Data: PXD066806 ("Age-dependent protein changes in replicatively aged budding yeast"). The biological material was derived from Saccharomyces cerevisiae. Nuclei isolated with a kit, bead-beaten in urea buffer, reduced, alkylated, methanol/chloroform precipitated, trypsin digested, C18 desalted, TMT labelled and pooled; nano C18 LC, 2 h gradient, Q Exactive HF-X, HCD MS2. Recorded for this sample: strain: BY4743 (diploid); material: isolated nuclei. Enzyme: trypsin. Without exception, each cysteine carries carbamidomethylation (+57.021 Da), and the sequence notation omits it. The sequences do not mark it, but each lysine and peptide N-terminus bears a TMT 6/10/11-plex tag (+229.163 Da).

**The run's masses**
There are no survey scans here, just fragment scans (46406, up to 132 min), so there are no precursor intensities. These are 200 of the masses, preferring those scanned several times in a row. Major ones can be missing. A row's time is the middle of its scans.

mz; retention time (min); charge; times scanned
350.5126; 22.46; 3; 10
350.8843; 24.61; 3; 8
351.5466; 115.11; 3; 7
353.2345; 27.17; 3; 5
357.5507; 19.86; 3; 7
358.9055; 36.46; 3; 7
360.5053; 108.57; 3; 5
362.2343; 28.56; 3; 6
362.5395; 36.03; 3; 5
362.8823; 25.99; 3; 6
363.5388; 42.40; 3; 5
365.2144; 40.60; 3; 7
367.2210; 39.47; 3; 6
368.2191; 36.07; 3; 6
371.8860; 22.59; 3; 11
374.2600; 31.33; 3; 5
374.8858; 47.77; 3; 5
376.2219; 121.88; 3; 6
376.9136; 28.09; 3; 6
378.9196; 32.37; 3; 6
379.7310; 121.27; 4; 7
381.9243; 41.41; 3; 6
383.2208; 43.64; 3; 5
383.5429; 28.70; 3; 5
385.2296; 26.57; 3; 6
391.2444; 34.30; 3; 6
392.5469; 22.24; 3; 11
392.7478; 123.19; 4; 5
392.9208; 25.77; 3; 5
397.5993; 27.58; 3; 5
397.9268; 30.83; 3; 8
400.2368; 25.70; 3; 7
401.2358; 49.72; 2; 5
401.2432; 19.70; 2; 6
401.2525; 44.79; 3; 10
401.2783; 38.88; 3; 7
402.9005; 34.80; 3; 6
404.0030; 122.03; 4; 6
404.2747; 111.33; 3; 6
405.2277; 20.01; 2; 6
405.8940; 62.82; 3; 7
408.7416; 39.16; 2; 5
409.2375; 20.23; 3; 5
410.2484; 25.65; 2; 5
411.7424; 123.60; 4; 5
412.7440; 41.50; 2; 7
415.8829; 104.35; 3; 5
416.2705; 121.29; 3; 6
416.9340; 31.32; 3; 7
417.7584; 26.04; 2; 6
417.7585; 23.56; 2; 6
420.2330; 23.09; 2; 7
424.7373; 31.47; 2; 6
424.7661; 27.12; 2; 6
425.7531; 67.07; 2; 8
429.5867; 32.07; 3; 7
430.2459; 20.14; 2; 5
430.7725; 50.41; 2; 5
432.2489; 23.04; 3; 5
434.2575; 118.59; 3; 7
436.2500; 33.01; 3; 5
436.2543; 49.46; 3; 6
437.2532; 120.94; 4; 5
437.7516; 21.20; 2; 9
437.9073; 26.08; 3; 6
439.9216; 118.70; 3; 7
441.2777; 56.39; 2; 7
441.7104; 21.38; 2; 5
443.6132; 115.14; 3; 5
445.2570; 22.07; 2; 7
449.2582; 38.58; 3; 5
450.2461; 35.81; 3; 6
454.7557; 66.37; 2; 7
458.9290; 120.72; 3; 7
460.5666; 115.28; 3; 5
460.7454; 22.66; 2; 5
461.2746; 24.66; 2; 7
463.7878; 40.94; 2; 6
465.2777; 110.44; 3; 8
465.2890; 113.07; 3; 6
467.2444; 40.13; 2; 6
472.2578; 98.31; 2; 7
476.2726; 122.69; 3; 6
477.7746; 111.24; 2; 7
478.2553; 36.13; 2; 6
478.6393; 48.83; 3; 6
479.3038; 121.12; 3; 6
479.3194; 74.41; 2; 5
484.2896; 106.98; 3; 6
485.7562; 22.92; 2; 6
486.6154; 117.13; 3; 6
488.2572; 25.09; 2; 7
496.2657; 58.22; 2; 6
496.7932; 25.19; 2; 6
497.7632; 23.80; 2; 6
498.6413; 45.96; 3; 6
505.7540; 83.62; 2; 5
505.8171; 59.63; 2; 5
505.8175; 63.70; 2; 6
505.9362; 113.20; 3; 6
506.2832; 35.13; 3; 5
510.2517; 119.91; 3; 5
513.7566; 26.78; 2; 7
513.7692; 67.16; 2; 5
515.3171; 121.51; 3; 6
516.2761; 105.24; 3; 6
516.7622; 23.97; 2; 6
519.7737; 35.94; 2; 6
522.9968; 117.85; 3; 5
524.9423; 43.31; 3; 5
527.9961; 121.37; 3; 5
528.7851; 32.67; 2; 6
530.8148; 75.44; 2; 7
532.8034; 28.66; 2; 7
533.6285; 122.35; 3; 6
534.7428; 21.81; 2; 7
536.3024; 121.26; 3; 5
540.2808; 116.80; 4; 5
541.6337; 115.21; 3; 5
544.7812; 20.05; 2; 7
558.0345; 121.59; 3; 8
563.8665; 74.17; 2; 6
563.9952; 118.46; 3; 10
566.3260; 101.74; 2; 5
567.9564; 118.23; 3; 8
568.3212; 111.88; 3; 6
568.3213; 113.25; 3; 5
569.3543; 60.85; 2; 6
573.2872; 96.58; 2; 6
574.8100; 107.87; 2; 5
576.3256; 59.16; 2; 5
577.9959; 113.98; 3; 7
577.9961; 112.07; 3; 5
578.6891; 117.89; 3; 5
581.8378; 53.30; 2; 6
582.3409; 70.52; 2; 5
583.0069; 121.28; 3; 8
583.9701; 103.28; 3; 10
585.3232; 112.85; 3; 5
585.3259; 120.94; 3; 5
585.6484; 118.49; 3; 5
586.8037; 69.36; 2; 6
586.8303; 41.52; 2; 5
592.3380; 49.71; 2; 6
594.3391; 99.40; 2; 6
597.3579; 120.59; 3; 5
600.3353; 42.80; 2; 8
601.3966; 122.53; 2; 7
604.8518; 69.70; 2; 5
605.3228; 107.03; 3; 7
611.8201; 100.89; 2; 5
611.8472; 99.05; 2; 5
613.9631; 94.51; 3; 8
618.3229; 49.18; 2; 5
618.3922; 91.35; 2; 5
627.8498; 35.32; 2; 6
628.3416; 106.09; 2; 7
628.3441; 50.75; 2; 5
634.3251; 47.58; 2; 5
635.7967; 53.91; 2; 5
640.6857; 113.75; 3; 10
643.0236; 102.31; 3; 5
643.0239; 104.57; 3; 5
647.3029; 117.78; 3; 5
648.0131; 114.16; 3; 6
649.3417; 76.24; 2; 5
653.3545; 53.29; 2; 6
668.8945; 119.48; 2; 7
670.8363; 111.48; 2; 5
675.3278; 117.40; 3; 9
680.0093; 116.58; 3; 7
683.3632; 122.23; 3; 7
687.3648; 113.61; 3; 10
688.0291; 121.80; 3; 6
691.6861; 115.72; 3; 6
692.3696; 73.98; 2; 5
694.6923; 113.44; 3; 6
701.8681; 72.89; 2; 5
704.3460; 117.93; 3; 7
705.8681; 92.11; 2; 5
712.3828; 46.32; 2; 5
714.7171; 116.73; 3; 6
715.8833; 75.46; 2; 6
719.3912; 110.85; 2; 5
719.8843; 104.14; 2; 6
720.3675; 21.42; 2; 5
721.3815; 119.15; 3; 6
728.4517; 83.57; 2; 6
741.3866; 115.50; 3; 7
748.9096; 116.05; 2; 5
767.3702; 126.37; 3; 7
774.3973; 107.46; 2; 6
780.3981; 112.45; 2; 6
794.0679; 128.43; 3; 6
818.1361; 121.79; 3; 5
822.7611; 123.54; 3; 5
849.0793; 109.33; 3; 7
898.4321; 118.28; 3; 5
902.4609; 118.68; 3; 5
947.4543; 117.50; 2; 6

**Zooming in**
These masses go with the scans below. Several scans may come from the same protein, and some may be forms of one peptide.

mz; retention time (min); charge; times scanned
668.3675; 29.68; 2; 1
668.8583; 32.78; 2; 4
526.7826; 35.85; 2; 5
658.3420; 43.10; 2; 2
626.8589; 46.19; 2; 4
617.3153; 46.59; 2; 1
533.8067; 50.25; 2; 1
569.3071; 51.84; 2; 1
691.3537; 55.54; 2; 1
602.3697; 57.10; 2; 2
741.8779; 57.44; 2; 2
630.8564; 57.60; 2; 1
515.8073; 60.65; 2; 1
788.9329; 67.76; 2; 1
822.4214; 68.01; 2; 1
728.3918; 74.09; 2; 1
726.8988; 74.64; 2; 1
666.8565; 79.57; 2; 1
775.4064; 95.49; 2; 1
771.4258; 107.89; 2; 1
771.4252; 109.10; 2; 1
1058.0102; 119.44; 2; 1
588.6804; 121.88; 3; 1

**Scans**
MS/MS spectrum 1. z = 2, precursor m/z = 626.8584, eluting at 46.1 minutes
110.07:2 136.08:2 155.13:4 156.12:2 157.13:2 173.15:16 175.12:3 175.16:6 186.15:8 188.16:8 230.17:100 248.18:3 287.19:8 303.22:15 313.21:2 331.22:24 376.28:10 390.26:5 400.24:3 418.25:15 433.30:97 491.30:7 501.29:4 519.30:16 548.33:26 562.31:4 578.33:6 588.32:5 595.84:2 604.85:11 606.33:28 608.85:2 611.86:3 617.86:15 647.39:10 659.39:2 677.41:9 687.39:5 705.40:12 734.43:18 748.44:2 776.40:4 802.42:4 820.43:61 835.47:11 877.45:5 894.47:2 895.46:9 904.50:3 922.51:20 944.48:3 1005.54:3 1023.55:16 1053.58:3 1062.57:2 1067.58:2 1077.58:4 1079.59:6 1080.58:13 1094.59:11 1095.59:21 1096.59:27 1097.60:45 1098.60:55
Ions assigned: 376.28 (y(1)); 433.30 (y(2)); 548.33 (y(3)); 647.39 (y(4)); 734.43 (y(5)); 835.47 (y(6)); 922.51 (y(7)); 331.22 (b(1)); 418.25 (b(2)); 519.30 (b(3)); 606.33 (b(4)); 705.40 (b(5)); 820.43 (b(6)); 877.45 (b(7)); 904.50 (y(7)-H2O); 400.24 (b(2)-H2O); 501.29 (b(3)-H2O); 588.32 (b(4)-H2O); 687.39 (b(5)-H2O); 802.42 (b(6)-H2O); 303.22 (a(1)); 390.26 (a(2)); 491.30 (a(3)); 578.33 (a(4)); 677.41 (a(5)); 617.86 (precursor-H2O^2); 230.17 (intact tag)
Shortlist: {"TSTSVDGK": "confident"}

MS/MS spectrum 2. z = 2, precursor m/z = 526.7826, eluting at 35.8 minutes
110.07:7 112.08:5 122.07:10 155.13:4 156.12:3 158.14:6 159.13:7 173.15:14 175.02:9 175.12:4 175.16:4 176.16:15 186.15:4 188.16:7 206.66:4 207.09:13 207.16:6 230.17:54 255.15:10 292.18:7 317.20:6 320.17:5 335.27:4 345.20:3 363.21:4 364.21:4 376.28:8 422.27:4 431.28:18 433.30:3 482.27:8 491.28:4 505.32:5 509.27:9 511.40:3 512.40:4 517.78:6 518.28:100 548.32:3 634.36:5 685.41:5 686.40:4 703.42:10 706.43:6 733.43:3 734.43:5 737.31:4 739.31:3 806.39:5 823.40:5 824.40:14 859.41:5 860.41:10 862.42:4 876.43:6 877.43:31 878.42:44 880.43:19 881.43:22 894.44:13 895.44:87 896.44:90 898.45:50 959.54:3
Ions assigned: -
Shortlist: no reliable match

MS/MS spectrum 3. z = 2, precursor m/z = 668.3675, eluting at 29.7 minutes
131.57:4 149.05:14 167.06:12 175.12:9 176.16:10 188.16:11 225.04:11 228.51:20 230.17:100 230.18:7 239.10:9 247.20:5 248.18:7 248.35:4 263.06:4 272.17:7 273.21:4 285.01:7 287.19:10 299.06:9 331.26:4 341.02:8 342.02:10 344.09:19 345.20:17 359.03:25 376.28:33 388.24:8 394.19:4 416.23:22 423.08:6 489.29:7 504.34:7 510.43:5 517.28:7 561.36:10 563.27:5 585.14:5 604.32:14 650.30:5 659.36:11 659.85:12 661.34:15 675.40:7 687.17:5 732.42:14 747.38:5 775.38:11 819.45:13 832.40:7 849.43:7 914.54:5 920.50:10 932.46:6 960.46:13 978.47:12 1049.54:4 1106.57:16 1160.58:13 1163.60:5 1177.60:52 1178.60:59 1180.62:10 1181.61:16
Ions assigned: 376.28 (y(1)); 504.34 (y(2)); 561.36 (y(3)); 675.40 (y(4)); 732.42 (y(5)); 819.45 (y(6)); 920.50 (y(7)); 1049.54 (y(8)); 287.19 (b(1)); 416.23 (b(2)); 517.28 (b(3)); 604.32 (b(4)); 661.34 (b(5)); 775.38 (b(6)); 832.40 (b(7)); 960.46 (b(8)); 388.24 (a(2)); 489.29 (a(3)); 747.38 (a(6)); 932.46 (a(8)); 659.36 (precursor-H2O^2); 659.85 (precursor-NH3^2); 230.17 (intact tag)
Shortlist: {"GETSGNGQK": "confident"}

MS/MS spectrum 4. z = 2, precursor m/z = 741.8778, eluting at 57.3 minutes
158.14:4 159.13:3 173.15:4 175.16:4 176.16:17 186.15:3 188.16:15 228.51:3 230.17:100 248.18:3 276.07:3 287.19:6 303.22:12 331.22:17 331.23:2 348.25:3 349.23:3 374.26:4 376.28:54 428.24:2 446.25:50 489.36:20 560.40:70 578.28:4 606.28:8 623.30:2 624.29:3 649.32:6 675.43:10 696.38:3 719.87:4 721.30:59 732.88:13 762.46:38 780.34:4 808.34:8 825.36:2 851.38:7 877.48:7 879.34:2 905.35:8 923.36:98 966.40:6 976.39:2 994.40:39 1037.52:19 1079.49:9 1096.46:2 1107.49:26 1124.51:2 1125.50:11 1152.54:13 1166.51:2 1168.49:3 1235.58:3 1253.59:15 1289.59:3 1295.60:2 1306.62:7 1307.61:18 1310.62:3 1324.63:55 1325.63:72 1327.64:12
Ions assigned: 376.28 (y(1)); 489.36 (y(2)); 560.40 (y(3)); 675.43 (y(4)); 762.46 (y(5)); 877.48 (y(6)); 1037.52 (y(7)); 1152.54 (y(8)); 331.22 (b(1)); 446.25 (b(2)); 606.28 (b(3)); 721.30 (b(4)); 808.34 (b(5)); 923.36 (b(6)); 994.40 (b(7)); 1107.49 (b(8)); 428.24 (b(2)-H2O); 905.35 (b(6)-H2O); 976.39 (b(7)-H2O); 303.22 (a(1)); 578.28 (a(3)); 780.34 (a(5)); 966.40 (a(7)); 1079.49 (a(8)); 732.88 (precursor-H2O^2); 276.07 (internal-DC); 230.17 (intact tag)
Shortlist: {"TDCDSDALK": "confident"}

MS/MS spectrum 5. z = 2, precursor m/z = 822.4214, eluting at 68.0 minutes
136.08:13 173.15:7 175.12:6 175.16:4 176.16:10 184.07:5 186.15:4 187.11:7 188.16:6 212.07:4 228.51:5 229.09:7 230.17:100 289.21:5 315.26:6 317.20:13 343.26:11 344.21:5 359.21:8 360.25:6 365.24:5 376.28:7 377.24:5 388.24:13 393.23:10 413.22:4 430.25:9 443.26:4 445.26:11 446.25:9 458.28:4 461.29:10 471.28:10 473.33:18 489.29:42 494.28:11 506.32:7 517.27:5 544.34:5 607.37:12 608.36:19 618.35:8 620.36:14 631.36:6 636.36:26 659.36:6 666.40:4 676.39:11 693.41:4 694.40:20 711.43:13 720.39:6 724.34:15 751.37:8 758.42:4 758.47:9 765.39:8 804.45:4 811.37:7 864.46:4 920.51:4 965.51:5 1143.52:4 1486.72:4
Ions assigned: 376.28 (y(1)); 473.33 (y(2)); 720.39 (y(4)); 920.51 (y(6)); 317.20 (b(1)); 446.25 (b(2)); 724.34 (b(4)); 811.37 (b(5)); 289.21 (a(1)); 136.08 (Y immonium); 230.17 (intact tag)
Shortlist: {"SEYDSISCPK": "probable"}

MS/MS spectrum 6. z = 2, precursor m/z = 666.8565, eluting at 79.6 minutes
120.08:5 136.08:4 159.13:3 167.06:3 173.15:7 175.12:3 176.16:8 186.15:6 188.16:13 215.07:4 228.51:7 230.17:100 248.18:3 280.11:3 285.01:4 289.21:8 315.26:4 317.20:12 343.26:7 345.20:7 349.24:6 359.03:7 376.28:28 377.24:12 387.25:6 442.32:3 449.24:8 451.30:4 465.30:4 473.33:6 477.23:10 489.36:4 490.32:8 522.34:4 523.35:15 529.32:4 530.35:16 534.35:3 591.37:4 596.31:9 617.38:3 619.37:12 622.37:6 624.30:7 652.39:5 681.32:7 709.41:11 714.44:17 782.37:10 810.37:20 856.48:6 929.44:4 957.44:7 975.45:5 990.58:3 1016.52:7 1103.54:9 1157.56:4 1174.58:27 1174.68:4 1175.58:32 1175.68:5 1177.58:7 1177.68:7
Ions assigned: 376.28 (y(1)); 523.35 (y(2)); 652.39 (y(3)); 709.41 (y(4)); 856.48 (y(5)); 1016.52 (y(6)); 317.20 (b(1)); 477.23 (b(2)); 624.30 (b(3)); 681.32 (b(4)); 810.37 (b(5)); 957.44 (b(6)); 289.21 (a(1)); 449.24 (a(2)); 596.31 (a(3)); 782.37 (a(5)); 929.44 (a(6)); 120.08 (F immonium); 230.17 (intact tag)
Shortlist: {"SCFGEFK": "confident"}

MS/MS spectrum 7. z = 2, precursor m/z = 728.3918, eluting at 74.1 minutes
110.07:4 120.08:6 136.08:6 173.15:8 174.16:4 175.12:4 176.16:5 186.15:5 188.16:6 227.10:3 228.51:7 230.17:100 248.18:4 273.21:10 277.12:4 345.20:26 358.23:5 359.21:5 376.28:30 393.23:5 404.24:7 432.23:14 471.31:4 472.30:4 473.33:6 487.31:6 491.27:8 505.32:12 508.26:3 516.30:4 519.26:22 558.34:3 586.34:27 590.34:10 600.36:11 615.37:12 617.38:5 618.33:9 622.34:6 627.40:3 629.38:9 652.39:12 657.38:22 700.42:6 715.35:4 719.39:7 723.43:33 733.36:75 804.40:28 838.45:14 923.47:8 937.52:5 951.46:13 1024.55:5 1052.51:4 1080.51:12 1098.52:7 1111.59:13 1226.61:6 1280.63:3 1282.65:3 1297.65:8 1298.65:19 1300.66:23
Ions assigned: 376.28 (y(1)); 505.32 (y(2)); 652.39 (y(3)); 723.43 (y(4)); 838.45 (y(5)); 937.52 (y(6)); 1024.55 (y(7)); 1111.59 (y(8)); 345.20 (b(1)); 432.23 (b(2)); 519.26 (b(3)); 618.33 (b(4)); 733.36 (b(5)); 804.40 (b(6)); 951.46 (b(7)); 1080.51 (b(8)); 487.31 (y(2)-H2O); 715.35 (b(5)-H2O); 404.24 (a(2)); 491.27 (a(3)); 590.34 (a(4)); 923.47 (a(7)); 1052.51 (a(8)); 719.39 (precursor-H2O^2); 277.12 (internal-FE); 120.08 (F immonium); 230.17 (intact tag)
Shortlist: {"DSSVDAFEK": "confident"}

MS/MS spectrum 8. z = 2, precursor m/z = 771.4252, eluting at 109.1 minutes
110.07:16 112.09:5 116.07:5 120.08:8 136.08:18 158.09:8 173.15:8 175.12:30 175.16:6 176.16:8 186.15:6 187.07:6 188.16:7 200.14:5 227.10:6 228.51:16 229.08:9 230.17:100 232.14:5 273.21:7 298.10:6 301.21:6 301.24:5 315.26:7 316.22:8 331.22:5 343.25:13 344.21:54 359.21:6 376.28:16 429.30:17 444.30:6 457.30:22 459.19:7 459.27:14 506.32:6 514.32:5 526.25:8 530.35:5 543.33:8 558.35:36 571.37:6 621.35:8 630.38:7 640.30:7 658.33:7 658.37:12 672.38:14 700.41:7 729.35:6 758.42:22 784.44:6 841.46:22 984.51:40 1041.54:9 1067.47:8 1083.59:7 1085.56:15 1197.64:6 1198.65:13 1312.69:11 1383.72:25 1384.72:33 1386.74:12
Ions assigned: 175.12 (y(1)); 232.14 (y(2)); 459.27 (y(4)); 758.42 (y(7)); 984.51 (y(9)); 1085.56 (y(10)); 1198.65 (y(11)); 344.21 (b(1)); 457.30 (b(2)); 558.35 (b(3)); 784.44 (b(5)); 841.46 (b(6)); 1083.59 (b(8)); 1197.64 (b(9)); 158.09 (y(1)-NH3); 316.22 (a(1)); 429.30 (a(2)); 530.35 (a(3)); 526.25 (internal-PEGLE); 640.30 (internal-PEGLEN); 112.09 (R-NH3 immonium); 230.17 (intact tag)
Shortlist: {"NITPEGLENIGR": "confident"}

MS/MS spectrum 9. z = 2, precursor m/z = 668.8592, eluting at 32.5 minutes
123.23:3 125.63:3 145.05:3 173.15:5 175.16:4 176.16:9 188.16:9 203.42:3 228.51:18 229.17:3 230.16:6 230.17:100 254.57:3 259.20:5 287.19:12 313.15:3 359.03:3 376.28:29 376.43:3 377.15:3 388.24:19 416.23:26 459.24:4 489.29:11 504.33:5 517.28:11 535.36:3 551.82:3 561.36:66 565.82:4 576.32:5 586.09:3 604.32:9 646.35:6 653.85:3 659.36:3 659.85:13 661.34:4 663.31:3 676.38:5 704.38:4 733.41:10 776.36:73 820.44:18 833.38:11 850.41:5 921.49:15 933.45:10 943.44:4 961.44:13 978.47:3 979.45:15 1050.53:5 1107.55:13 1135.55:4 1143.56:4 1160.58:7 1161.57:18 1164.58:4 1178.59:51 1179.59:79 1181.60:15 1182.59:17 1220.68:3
Against scan 3, this peptide measures about 0.98 Da heavier. The peaks in common include scan 3's b(1), b(2), b(3), b(4), b(5), y(1), y(2) and y(3). Shifted by that mass: that scan's b(6) to 776.36, b(7) to 833.38, b(8) to 961.44, y(4) to 676.38, y(5) to 733.41.
Ions assigned: 376.28 (y(1)); 504.33 (y(2)); 561.36 (y(3)); 676.38 (y(4)); 733.41 (y(5)); 820.44 (y(6)); 921.49 (y(7)); 1050.53 (y(8)); 287.19 (b(1)); 416.23 (b(2)); 517.28 (b(3)); 604.32 (b(4)); 661.34 (b(5)); 776.36 (b(6)); 833.38 (b(7)); 961.44 (b(8)); 659.36 (y(4)-NH3); 943.44 (b(8)-H2O); 259.20 (a(1)); 388.24 (a(2)); 489.29 (a(3)); 576.32 (a(4)); 933.45 (a(8)); 659.85 (precursor-H2O^2); 230.17 (intact tag)
Shortlist: {"GETSGN(+0.98)GQK": "confident"}

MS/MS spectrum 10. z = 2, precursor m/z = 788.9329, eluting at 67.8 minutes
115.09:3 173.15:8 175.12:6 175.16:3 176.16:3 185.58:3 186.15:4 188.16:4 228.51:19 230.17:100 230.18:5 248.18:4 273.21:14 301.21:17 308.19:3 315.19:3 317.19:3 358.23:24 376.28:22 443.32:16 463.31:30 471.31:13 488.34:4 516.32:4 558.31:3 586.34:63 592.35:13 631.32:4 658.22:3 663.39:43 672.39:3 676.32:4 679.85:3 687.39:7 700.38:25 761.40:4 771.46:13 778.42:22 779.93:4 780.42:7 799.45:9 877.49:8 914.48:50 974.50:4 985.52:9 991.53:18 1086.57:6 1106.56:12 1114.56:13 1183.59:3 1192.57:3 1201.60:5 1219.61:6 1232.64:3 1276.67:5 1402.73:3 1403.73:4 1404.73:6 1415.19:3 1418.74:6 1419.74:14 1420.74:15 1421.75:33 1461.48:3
Ions assigned: 376.28 (y(1)); 463.31 (y(2)); 592.35 (y(3)); 663.39 (y(4)); 778.42 (y(5)); 877.49 (y(6)); 991.53 (y(7)); 1106.56 (y(8)); 1276.67 (y(10)); 301.21 (b(1)); 358.23 (b(2)); 471.31 (b(3)); 586.34 (b(4)); 700.38 (b(5)); 799.45 (b(6)); 914.48 (b(7)); 985.52 (b(8)); 1114.56 (b(9)); 1201.60 (b(10)); 974.50 (y(7)-NH3); 1183.59 (b(10)-H2O); 273.21 (a(1)); 443.32 (a(3)); 672.39 (a(5)); 771.46 (a(6)); 1086.57 (a(9)); 779.93 (precursor-H2O^2); 780.42 (precursor-NH3^2); 230.17 (intact tag)
Shortlist: {"AGLDNVDAESK": "confident"}

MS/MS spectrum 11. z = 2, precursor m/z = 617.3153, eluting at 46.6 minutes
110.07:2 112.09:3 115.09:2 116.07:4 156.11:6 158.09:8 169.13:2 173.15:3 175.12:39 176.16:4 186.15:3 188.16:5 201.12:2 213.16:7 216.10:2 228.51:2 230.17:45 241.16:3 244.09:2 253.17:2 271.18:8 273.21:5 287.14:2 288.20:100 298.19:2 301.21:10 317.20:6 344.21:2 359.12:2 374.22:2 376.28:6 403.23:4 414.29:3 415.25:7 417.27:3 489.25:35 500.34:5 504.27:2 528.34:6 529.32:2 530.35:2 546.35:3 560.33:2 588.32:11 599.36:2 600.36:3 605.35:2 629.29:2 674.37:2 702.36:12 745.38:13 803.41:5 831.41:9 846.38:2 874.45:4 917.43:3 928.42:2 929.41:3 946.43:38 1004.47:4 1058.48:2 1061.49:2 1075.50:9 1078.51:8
Ions assigned: 175.12 (y(1)); 288.20 (y(2)); 403.23 (y(3)); 745.38 (y(6)); 917.43 (y(8)); 317.20 (b(1)); 374.22 (b(2)); 489.25 (b(3)); 588.32 (b(4)); 702.36 (b(5)); 831.41 (b(6)); 946.43 (b(7)); 158.09 (y(1)-NH3); 271.18 (y(2)-NH3); 629.29 (y(5)-NH3); 928.42 (b(7)-H2O); 929.41 (b(7)-NH3); 560.33 (a(4)); 674.37 (a(5)); 803.41 (a(6)); 216.10 (internal-NE-CO); 244.09 (internal-NE); 359.12 (internal-NED); 112.09 (R-NH3 immonium); 230.17 (intact tag)
Shortlist: {"SGDVNEDIR": "confident"}

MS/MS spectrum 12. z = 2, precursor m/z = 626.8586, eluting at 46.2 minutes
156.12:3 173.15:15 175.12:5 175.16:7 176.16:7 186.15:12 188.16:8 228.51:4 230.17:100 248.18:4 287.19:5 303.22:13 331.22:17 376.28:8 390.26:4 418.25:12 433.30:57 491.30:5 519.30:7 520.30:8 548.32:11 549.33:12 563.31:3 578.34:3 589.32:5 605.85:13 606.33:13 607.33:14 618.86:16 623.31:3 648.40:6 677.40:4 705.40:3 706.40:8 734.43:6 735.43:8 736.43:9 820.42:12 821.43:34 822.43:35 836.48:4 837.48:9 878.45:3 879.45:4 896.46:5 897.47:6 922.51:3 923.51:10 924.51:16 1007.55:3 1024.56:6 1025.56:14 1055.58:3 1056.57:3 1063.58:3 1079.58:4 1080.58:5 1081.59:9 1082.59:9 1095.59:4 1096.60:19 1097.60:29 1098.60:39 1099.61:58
Same precursor as scan 1 and at about the same time. Shared peaks include that scan's b(4), b(5), b(6), y(1), y(2), y(3), y(5) and y(7).
Ions assigned: 376.28 (y(1)); 433.30 (y(2)); 548.32 (y(3)); 734.43 (y(5)); 922.51 (y(7)); 331.22 (b(1)); 418.25 (b(2)); 519.30 (b(3)); 606.33 (b(4)); 705.40 (b(5)); 820.42 (b(6)); 303.22 (a(1)); 390.26 (a(2)); 491.30 (a(3)); 578.34 (a(4)); 677.40 (a(5)); 230.17 (intact tag)
Shortlist: {"TSTSVDGK": "confident"}

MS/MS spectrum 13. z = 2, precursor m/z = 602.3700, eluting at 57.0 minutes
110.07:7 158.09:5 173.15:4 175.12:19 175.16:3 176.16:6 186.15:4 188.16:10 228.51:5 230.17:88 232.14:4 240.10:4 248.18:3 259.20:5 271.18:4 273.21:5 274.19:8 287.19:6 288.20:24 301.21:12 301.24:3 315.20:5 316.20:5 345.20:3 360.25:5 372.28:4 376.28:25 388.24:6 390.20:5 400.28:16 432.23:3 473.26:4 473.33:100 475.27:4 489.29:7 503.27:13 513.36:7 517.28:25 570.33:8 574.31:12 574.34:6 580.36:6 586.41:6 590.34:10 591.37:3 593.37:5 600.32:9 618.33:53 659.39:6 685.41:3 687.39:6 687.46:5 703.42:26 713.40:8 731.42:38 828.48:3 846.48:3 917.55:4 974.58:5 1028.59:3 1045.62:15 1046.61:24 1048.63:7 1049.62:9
Ions assigned: 376.28 (y(1)); 473.33 (y(2)); 586.41 (y(3)); 687.46 (y(4)); 917.55 (y(6)); 287.19 (b(1)); 388.24 (b(2)); 517.28 (b(3)); 618.33 (b(4)); 731.42 (b(5)); 828.48 (b(6)); 600.32 (b(4)-H2O); 713.40 (b(5)-H2O); 259.20 (a(1)); 360.25 (a(2)); 489.29 (a(3)); 590.34 (a(4)); 703.42 (a(5)); 593.37 (precursor-H2O^2); 230.17 (intact tag)
Shortlist: {"GTETIPK": "confident"}

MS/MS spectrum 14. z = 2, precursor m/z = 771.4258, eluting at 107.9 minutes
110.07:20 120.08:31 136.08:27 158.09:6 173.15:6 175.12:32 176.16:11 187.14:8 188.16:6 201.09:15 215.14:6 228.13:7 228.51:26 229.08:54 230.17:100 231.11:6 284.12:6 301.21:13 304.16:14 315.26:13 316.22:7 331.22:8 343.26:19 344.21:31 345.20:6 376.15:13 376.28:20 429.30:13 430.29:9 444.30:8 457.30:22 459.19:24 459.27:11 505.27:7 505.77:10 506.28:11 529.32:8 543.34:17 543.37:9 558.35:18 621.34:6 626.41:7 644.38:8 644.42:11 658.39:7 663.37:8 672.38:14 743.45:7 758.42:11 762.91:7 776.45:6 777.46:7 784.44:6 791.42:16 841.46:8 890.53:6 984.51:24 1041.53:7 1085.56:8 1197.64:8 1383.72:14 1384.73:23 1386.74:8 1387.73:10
The same precursor as scan 8. Shared peaks include that scan's b(5), b(6), b(9), y(1), y(4), y(7), y(9) and y(10).
Ions assigned: 175.12 (y(1)); 459.27 (y(4)); 758.42 (y(7)); 984.51 (y(9)); 1085.56 (y(10)); 344.21 (b(1)); 457.30 (b(2)); 558.35 (b(3)); 784.44 (b(5)); 841.46 (b(6)); 1197.64 (b(9)); 158.09 (y(1)-NH3); 316.22 (a(1)); 429.30 (a(2)); 762.91 (precursor-NH3^2); 284.12 (internal-PEG); 230.17 (intact tag)
Shortlist: {"NITPEGLENIGR": "confident"}

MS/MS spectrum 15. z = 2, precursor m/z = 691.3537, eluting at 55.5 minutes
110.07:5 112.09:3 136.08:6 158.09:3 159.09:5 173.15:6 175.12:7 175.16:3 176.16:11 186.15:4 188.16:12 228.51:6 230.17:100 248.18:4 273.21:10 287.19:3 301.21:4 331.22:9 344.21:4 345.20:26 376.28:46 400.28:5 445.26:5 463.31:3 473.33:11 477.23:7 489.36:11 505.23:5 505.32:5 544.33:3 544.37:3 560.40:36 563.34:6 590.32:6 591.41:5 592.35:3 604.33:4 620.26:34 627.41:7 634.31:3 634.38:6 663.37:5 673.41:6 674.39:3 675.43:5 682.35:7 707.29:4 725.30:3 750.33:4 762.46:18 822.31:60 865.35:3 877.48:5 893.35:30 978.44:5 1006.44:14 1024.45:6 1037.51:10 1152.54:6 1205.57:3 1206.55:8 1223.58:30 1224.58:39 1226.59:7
Compared with scan 4, the neutral mass is about 101.05 Da lighter. Recurring here: that scan's y(1), y(2), y(3), y(4), y(5), y(6) and y(7). Shifted by that mass: scan 4's b(2) to 345.20 (b(1) here), b(3) to 505.23 (b(2) here), b(4) to 620.26 (b(3) here), b(5) to 707.29 (b(4) here), b(6) to 822.31 (b(5) here).
Ions assigned: 376.28 (y(1)); 489.36 (y(2)); 560.40 (y(3)); 675.43 (y(4)); 762.46 (y(5)); 877.48 (y(6)); 1037.51 (y(7)); 345.20 (b(1)); 505.23 (b(2)); 620.26 (b(3)); 707.29 (b(4)); 822.31 (b(5)); 893.35 (b(6)); 1006.44 (b(7)); 477.23 (a(2)); 865.35 (a(6)); 978.44 (a(7)); 682.35 (precursor-H2O^2); 230.17 (intact tag)
Shortlist: {"DCDSDALK": "confident"}

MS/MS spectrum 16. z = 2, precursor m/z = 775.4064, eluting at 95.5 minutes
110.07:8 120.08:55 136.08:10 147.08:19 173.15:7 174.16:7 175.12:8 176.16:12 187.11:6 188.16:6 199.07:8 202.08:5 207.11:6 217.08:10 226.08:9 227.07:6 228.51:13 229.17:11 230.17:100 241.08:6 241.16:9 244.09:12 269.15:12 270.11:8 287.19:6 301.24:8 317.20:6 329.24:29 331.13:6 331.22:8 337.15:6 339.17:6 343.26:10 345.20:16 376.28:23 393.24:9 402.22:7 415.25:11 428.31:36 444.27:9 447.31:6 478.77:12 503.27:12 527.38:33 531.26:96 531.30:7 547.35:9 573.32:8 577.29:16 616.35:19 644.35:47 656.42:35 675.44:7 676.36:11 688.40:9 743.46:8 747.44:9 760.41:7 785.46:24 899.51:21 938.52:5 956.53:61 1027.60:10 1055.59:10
Ions assigned: 147.08 (y(1)); 329.24 (b(1)); 428.31 (b(2)); 527.38 (b(3)); 656.42 (b(4)); 785.46 (b(5)); 899.51 (b(6)); 956.53 (b(7)); 1055.59 (b(8)); 244.09 (y(2)-NH3); 331.13 (y(3)-NH3); 938.52 (b(7)-H2O); 301.24 (a(1)); 1027.60 (a(8)); 120.08 (F immonium); 230.17 (intact tag)
Shortlist: {"VVVEENGVFSNQ": "confident"}

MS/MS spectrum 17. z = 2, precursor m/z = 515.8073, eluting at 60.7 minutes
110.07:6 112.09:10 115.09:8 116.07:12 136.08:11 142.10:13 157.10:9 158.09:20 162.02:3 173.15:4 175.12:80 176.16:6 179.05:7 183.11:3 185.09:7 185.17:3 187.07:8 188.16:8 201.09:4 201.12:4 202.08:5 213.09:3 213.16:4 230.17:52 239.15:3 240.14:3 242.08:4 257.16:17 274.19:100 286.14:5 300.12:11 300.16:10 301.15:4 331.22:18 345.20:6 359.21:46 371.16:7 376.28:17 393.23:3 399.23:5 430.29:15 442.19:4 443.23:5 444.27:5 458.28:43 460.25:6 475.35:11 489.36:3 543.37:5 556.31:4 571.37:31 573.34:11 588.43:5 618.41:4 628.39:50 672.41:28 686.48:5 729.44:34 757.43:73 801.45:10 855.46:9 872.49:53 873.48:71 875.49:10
Ions assigned: 175.12 (y(1)); 274.19 (y(2)); 460.25 (y(4)); 573.34 (y(5)); 672.41 (y(6)); 359.21 (b(1)); 458.28 (b(2)); 571.37 (b(3)); 628.39 (b(4)); 757.43 (b(5)); 158.09 (y(1)-NH3); 257.16 (y(2)-NH3); 443.23 (y(4)-NH3); 556.31 (y(5)-NH3); 331.22 (a(1)); 430.29 (a(2)); 543.37 (a(3)); 729.44 (a(5)); 185.17 (internal-VL-CO); 187.07 (internal-GE); 213.16 (internal-VL); 286.14 (internal-GEV); 300.16 (internal-LGE); 399.23 (internal-VLGE); 112.09 (R-NH3 immonium); 230.17 (intact tag)
Shortlist: {"EVLGEVR": "confident"}

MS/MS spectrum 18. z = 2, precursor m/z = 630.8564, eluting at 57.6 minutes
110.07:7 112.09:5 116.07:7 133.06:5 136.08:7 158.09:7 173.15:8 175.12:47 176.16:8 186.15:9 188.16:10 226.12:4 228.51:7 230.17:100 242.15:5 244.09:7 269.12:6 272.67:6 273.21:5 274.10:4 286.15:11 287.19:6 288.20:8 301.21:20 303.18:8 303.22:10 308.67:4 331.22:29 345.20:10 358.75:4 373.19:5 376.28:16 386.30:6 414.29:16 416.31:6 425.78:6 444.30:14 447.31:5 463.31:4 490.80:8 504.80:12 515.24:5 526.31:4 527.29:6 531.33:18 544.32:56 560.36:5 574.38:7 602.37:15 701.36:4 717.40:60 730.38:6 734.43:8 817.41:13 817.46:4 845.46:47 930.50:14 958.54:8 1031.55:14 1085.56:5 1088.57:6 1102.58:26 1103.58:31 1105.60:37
Ions assigned: 175.12 (y(1)); 303.18 (y(2)); 544.32 (y(4)); 730.38 (y(6)); 817.41 (y(7)); 930.50 (y(8)); 331.22 (b(1)); 444.30 (b(2)); 531.33 (b(3)); 602.37 (b(4)); 717.40 (b(5)); 845.46 (b(6)); 958.54 (b(7)); 158.09 (y(1)-NH3); 286.15 (y(2)-NH3); 526.31 (y(4)-H2O); 527.29 (y(4)-NH3); 303.22 (a(1)); 416.31 (a(2)); 574.38 (a(4)); 817.46 (a(6)); 242.15 (internal-QI); 244.09 (internal-DQ); 274.10 (internal-SAD); 112.09 (R-NH3 immonium); 230.17 (intact tag)
Shortlist: {"TISADQIQR": "confident"}

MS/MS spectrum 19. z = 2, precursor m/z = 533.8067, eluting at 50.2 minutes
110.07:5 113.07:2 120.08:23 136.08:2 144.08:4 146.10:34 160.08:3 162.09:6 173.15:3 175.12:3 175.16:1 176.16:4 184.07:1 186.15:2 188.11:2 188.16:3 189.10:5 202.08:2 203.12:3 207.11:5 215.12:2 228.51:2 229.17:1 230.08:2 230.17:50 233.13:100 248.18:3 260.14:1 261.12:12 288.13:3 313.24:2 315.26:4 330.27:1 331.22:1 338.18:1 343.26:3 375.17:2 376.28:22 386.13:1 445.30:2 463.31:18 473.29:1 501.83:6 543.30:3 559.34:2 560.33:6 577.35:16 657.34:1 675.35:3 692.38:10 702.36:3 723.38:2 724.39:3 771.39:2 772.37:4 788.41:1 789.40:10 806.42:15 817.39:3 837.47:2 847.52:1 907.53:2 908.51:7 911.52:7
Ions assigned: -
Shortlist: unknown

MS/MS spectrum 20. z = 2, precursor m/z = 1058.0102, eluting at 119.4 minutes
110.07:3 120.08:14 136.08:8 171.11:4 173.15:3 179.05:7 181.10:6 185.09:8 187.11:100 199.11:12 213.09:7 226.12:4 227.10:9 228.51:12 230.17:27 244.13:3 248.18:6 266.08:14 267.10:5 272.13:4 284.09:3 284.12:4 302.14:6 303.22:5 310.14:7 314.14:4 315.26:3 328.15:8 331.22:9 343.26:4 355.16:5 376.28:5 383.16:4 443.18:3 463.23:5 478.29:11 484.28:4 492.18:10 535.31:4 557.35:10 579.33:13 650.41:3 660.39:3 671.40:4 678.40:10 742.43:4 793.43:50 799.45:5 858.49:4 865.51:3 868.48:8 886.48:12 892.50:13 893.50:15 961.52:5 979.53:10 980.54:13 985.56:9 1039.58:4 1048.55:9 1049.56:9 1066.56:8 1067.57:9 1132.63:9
Ions assigned: 179.05 (y(1)); 266.08 (y(2)); 492.18 (y(4)); 343.26 (b(1)); 557.35 (b(3)); 671.40 (b(4)); 742.43 (b(5)); 799.45 (b(6)); 886.48 (b(7)); 985.56 (b(8)); 1132.63 (b(9)); 868.48 (b(7)-H2O); 315.26 (a(1)); 858.49 (a(7)); 226.12 (internal-GSV-H2O); 244.13 (internal-GSV); 310.14 (internal-TPE-H2O); 314.14 (internal-PES); 328.15 (internal-TPE); 120.08 (F immonium); 136.08 (Y immonium); 230.17 (intact tag)
Shortlist: {"LVDNAGSVFVGAYTPESC": "confident"}

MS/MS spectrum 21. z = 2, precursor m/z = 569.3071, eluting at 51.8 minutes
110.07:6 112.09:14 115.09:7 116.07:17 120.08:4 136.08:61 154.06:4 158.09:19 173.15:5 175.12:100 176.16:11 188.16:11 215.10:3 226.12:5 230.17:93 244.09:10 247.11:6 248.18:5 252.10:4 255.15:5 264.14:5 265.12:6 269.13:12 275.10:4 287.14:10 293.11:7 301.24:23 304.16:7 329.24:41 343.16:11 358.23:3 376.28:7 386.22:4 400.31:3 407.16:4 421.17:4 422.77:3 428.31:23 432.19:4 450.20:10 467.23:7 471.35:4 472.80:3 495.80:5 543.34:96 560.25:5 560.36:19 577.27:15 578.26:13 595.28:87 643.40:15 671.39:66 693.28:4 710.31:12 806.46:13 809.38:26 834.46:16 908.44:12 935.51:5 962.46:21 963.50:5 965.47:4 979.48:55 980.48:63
Ions assigned: 175.12 (y(1)); 304.16 (y(2)); 467.23 (y(3)); 595.28 (y(4)); 710.31 (y(5)); 809.38 (y(6)); 329.24 (b(1)); 428.31 (b(2)); 543.34 (b(3)); 671.39 (b(4)); 834.46 (b(5)); 963.50 (b(6)); 158.09 (y(1)-NH3); 287.14 (y(2)-NH3); 450.20 (y(3)-NH3); 577.27 (y(4)-H2O); 578.26 (y(4)-NH3); 693.28 (y(5)-NH3); 301.24 (a(1)); 400.31 (a(2)); 643.40 (a(4)); 806.46 (a(5)); 935.51 (a(6)); 215.10 (internal-VD); 244.09 (internal-DQ); 265.12 (internal-YE-CO); 275.10 (internal-YE-H2O); 293.11 (internal-YE); 343.16 (internal-VDQ); 407.16 (internal-DQY); 421.17 (internal-QYE); 112.09 (R-NH3 immonium); 136.08 (Y immonium); 230.17 (intact tag)
Shortlist: {"VVDQYER": "confident"}

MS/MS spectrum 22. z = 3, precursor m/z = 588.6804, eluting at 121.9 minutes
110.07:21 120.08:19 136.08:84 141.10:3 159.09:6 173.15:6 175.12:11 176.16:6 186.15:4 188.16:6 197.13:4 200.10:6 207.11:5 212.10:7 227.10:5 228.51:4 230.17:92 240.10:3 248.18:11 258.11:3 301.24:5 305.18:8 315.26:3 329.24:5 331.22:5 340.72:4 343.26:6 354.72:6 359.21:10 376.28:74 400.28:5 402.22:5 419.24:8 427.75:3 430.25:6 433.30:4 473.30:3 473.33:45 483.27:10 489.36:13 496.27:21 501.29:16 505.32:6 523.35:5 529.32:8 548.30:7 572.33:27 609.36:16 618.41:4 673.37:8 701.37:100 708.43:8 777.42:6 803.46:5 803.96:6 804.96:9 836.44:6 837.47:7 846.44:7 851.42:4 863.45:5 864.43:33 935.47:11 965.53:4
Ions assigned: 376.28 (y(1)); 473.33 (y(2)); 359.21 (b(1)); 496.27 (b(2)); 609.36 (b(3)); 305.18 (b(3)^2); 708.43 (b(4)); 354.72 (b(4)^2); 837.47 (b(5)); 419.24 (b(5)^2); 965.53 (b(6)); 483.27 (b(6)^2); 331.22 (a(1)); 110.07 (H immonium); 230.17 (intact tag)
Shortlist: {"EHLVEQLNVPK": "confident"}

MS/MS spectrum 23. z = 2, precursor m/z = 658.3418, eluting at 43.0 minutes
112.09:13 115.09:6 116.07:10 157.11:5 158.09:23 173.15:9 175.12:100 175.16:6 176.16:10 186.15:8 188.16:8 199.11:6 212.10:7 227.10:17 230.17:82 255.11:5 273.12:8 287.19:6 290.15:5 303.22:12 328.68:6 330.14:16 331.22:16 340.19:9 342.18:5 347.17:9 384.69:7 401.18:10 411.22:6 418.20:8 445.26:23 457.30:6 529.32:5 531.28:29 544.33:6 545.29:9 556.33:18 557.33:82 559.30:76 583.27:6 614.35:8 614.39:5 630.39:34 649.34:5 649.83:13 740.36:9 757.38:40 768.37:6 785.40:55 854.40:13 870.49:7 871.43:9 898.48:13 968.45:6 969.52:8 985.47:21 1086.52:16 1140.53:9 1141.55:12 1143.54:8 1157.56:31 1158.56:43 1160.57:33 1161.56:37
Ions assigned: 175.12 (y(1)); 290.15 (y(2)); 347.17 (y(3)); 418.20 (y(4)); 531.28 (y(5)); 757.38 (y(7)); 871.43 (y(8)); 985.47 (y(9)); 331.22 (b(1)); 445.26 (b(2)); 559.30 (b(3)); 785.40 (b(5)); 898.48 (b(6)); 969.52 (b(7)); 157.11 (y(1)-H2O); 158.09 (y(1)-NH3); 273.12 (y(2)-NH3); 330.14 (y(3)-NH3); 401.18 (y(4)-NH3); 740.36 (y(7)-NH3); 854.40 (y(8)-NH3); 968.45 (y(9)-NH3); 768.37 (b(5)-NH3); 303.22 (a(1)); 870.49 (a(6)); 649.34 (precursor-H2O^2); 649.83 (precursor-NH3^2); 199.11 (internal-PE-CO); 212.10 (internal-NP); 227.10 (internal-PE); 340.19 (internal-PEL); 411.22 (internal-PELA); 583.27 (internal-PELAGD); 112.09 (R-NH3 immonium); 230.17 (intact tag)
Shortlist: {"TNNPELAGDR": "confident"}

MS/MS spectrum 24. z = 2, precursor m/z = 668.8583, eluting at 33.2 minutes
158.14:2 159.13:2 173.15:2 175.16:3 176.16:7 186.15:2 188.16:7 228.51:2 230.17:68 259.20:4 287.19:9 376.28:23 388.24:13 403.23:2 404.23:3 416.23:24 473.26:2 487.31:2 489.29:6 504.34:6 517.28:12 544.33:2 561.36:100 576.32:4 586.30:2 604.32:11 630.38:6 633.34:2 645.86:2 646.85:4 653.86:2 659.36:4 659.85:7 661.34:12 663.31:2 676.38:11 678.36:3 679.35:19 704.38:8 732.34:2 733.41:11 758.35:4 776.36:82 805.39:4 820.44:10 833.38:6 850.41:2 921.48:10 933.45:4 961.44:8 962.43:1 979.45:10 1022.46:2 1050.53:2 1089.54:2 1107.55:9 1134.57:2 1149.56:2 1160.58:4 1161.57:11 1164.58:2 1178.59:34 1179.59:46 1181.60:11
Same precursor as scan 9. Shared peaks include that scan's y(1), y(2), y(3), y(4), y(5), y(6), y(7) and y(8).
Ions assigned: 376.28 (y(1)); 504.34 (y(2)); 561.36 (y(3)); 676.38 (y(4)); 733.41 (y(5)); 820.44 (y(6)); 921.48 (y(7)); 1050.53 (y(8)); 287.19 (b(1)); 416.23 (b(2)); 517.28 (b(3)); 604.32 (b(4)); 661.34 (b(5)); 776.36 (b(6)); 833.38 (b(7)); 961.44 (b(8)); 487.31 (y(2)-NH3); 544.33 (y(3)-NH3); 659.36 (y(4)-NH3); 586.30 (b(4)-H2O); 758.35 (b(6)-H2O); 259.20 (a(1)); 388.24 (a(2)); 489.29 (a(3)); 576.32 (a(4)); 633.34 (a(5)); 805.39 (a(7)); 933.45 (a(8)); 659.85 (precursor-H2O^2); 230.17 (intact tag)
Shortlist: {"GETSGN(+0.98)GQK": "confident"}

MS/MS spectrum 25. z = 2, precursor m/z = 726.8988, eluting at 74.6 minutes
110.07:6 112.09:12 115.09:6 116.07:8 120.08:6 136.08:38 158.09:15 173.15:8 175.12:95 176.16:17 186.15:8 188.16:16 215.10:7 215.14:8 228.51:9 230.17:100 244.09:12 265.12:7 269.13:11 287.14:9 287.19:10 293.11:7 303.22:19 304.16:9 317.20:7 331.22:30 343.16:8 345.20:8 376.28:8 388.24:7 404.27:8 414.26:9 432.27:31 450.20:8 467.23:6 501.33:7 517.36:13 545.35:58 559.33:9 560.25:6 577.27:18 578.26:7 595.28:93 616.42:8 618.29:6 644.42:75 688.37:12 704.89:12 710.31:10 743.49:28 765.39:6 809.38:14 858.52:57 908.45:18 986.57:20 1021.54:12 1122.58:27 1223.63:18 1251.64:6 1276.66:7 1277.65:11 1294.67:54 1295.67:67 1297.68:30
Relative to scan 21, the neutral mass is about 315.18 Da heavier. Recurring here: scan 21's y(1), y(2), y(3), y(4), y(5) and y(6). Shifted by that mass: that scan's b(1) to 644.42 (b(4) here), b(2) to 743.49 (b(5) here), b(3) to 858.52 (b(6) here), b(4) to 986.57 (b(7) here).
Ions assigned: 175.12 (y(1)); 304.16 (y(2)); 467.23 (y(3)); 595.28 (y(4)); 710.31 (y(5)); 809.38 (y(6)); 908.45 (y(7)); 1021.54 (y(8)); 1122.58 (y(9)); 331.22 (b(1)); 432.27 (b(2)); 545.35 (b(3)); 644.42 (b(4)); 743.49 (b(5)); 858.52 (b(6)); 986.57 (b(7)); 158.09 (y(1)-NH3); 287.14 (y(2)-NH3); 450.20 (y(3)-NH3); 577.27 (y(4)-H2O); 578.26 (y(4)-NH3); 414.26 (b(2)-H2O); 303.22 (a(1)); 404.27 (a(2)); 517.36 (a(3)); 616.42 (a(4)); 215.10 (internal-VD); 215.14 (internal-TL); 244.09 (internal-DQ); 265.12 (internal-YE-CO); 293.11 (internal-YE); 343.16 (internal-VDQ); 112.09 (R-NH3 immonium); 136.08 (Y immonium); 230.17 (intact tag)
Shortlist: {"TTLVVDQYER": "confident"}

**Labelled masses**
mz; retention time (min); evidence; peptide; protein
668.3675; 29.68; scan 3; GETSGNGQK; HIS4
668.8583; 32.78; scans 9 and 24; GETSGN(+0.98)GQK; HIS4
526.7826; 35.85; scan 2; unknown; -
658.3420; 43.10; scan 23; TNNPELAGDR; SUI3
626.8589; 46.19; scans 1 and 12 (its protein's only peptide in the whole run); TSTSVDGK; HTB2 (rests on one peptide)
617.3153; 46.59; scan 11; SGDVNEDIR; ZRC1
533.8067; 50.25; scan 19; unknown; -
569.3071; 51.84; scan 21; VVDQYER; HIS4
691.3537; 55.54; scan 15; DCDSDALK; HIS4
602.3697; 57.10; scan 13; GTETIPK; HIS4
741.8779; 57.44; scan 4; TDCDSDALK; HIS4
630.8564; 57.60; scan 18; TISADQIQR; ZRC1
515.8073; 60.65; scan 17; EVLGEVR; HIS4
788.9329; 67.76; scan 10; AGLDNVDAESK; SUI3
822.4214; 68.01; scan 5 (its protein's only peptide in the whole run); SEYDSISCPK; UBP2 (rests on one peptide)
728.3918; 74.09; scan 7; DSSVDAFEK; SUI3
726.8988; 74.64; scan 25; TTLVVDQYER; HIS4
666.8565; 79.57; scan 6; SCFGEFK; HIS4
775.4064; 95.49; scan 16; VVVEENGVFSNQ; HIS4
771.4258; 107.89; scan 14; NITPEGLENIGR; HIS4
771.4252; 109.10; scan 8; NITPEGLENIGR; HIS4
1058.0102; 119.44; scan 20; LVDNAGSVFVGAYTPESC; HIS4
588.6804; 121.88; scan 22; EHLVEQLNVPK; HIS4

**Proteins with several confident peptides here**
- Scans 3, 4, 6, 8, 9, 13, 14, 15, 16, 17, 20, 21, 22, 24 and 25: 12 peptides of Histidine biosynthesis trifunctional protein (HIS4, P00815). These scans cover residues 88-98, 101-112, 138-144, 153-162, 197-205, 211-219, 236-242, 554-560, 702-719 and 755-766 of its 799 residues.
- Scans 7, 10 and 23: 3 peptides of Eukaryotic translation initiation factor 2 subunit beta (SUI3, P09064). These scans cover residues 90-98, 103-113 and 144-153 of its 285 residues.
- Scans 11 and 18: 2 peptides of Vacuolar zinc transporter ZRC1 (ZRC1, P20107). These scans cover residues 301-309 and 375-383 of its 442 residues.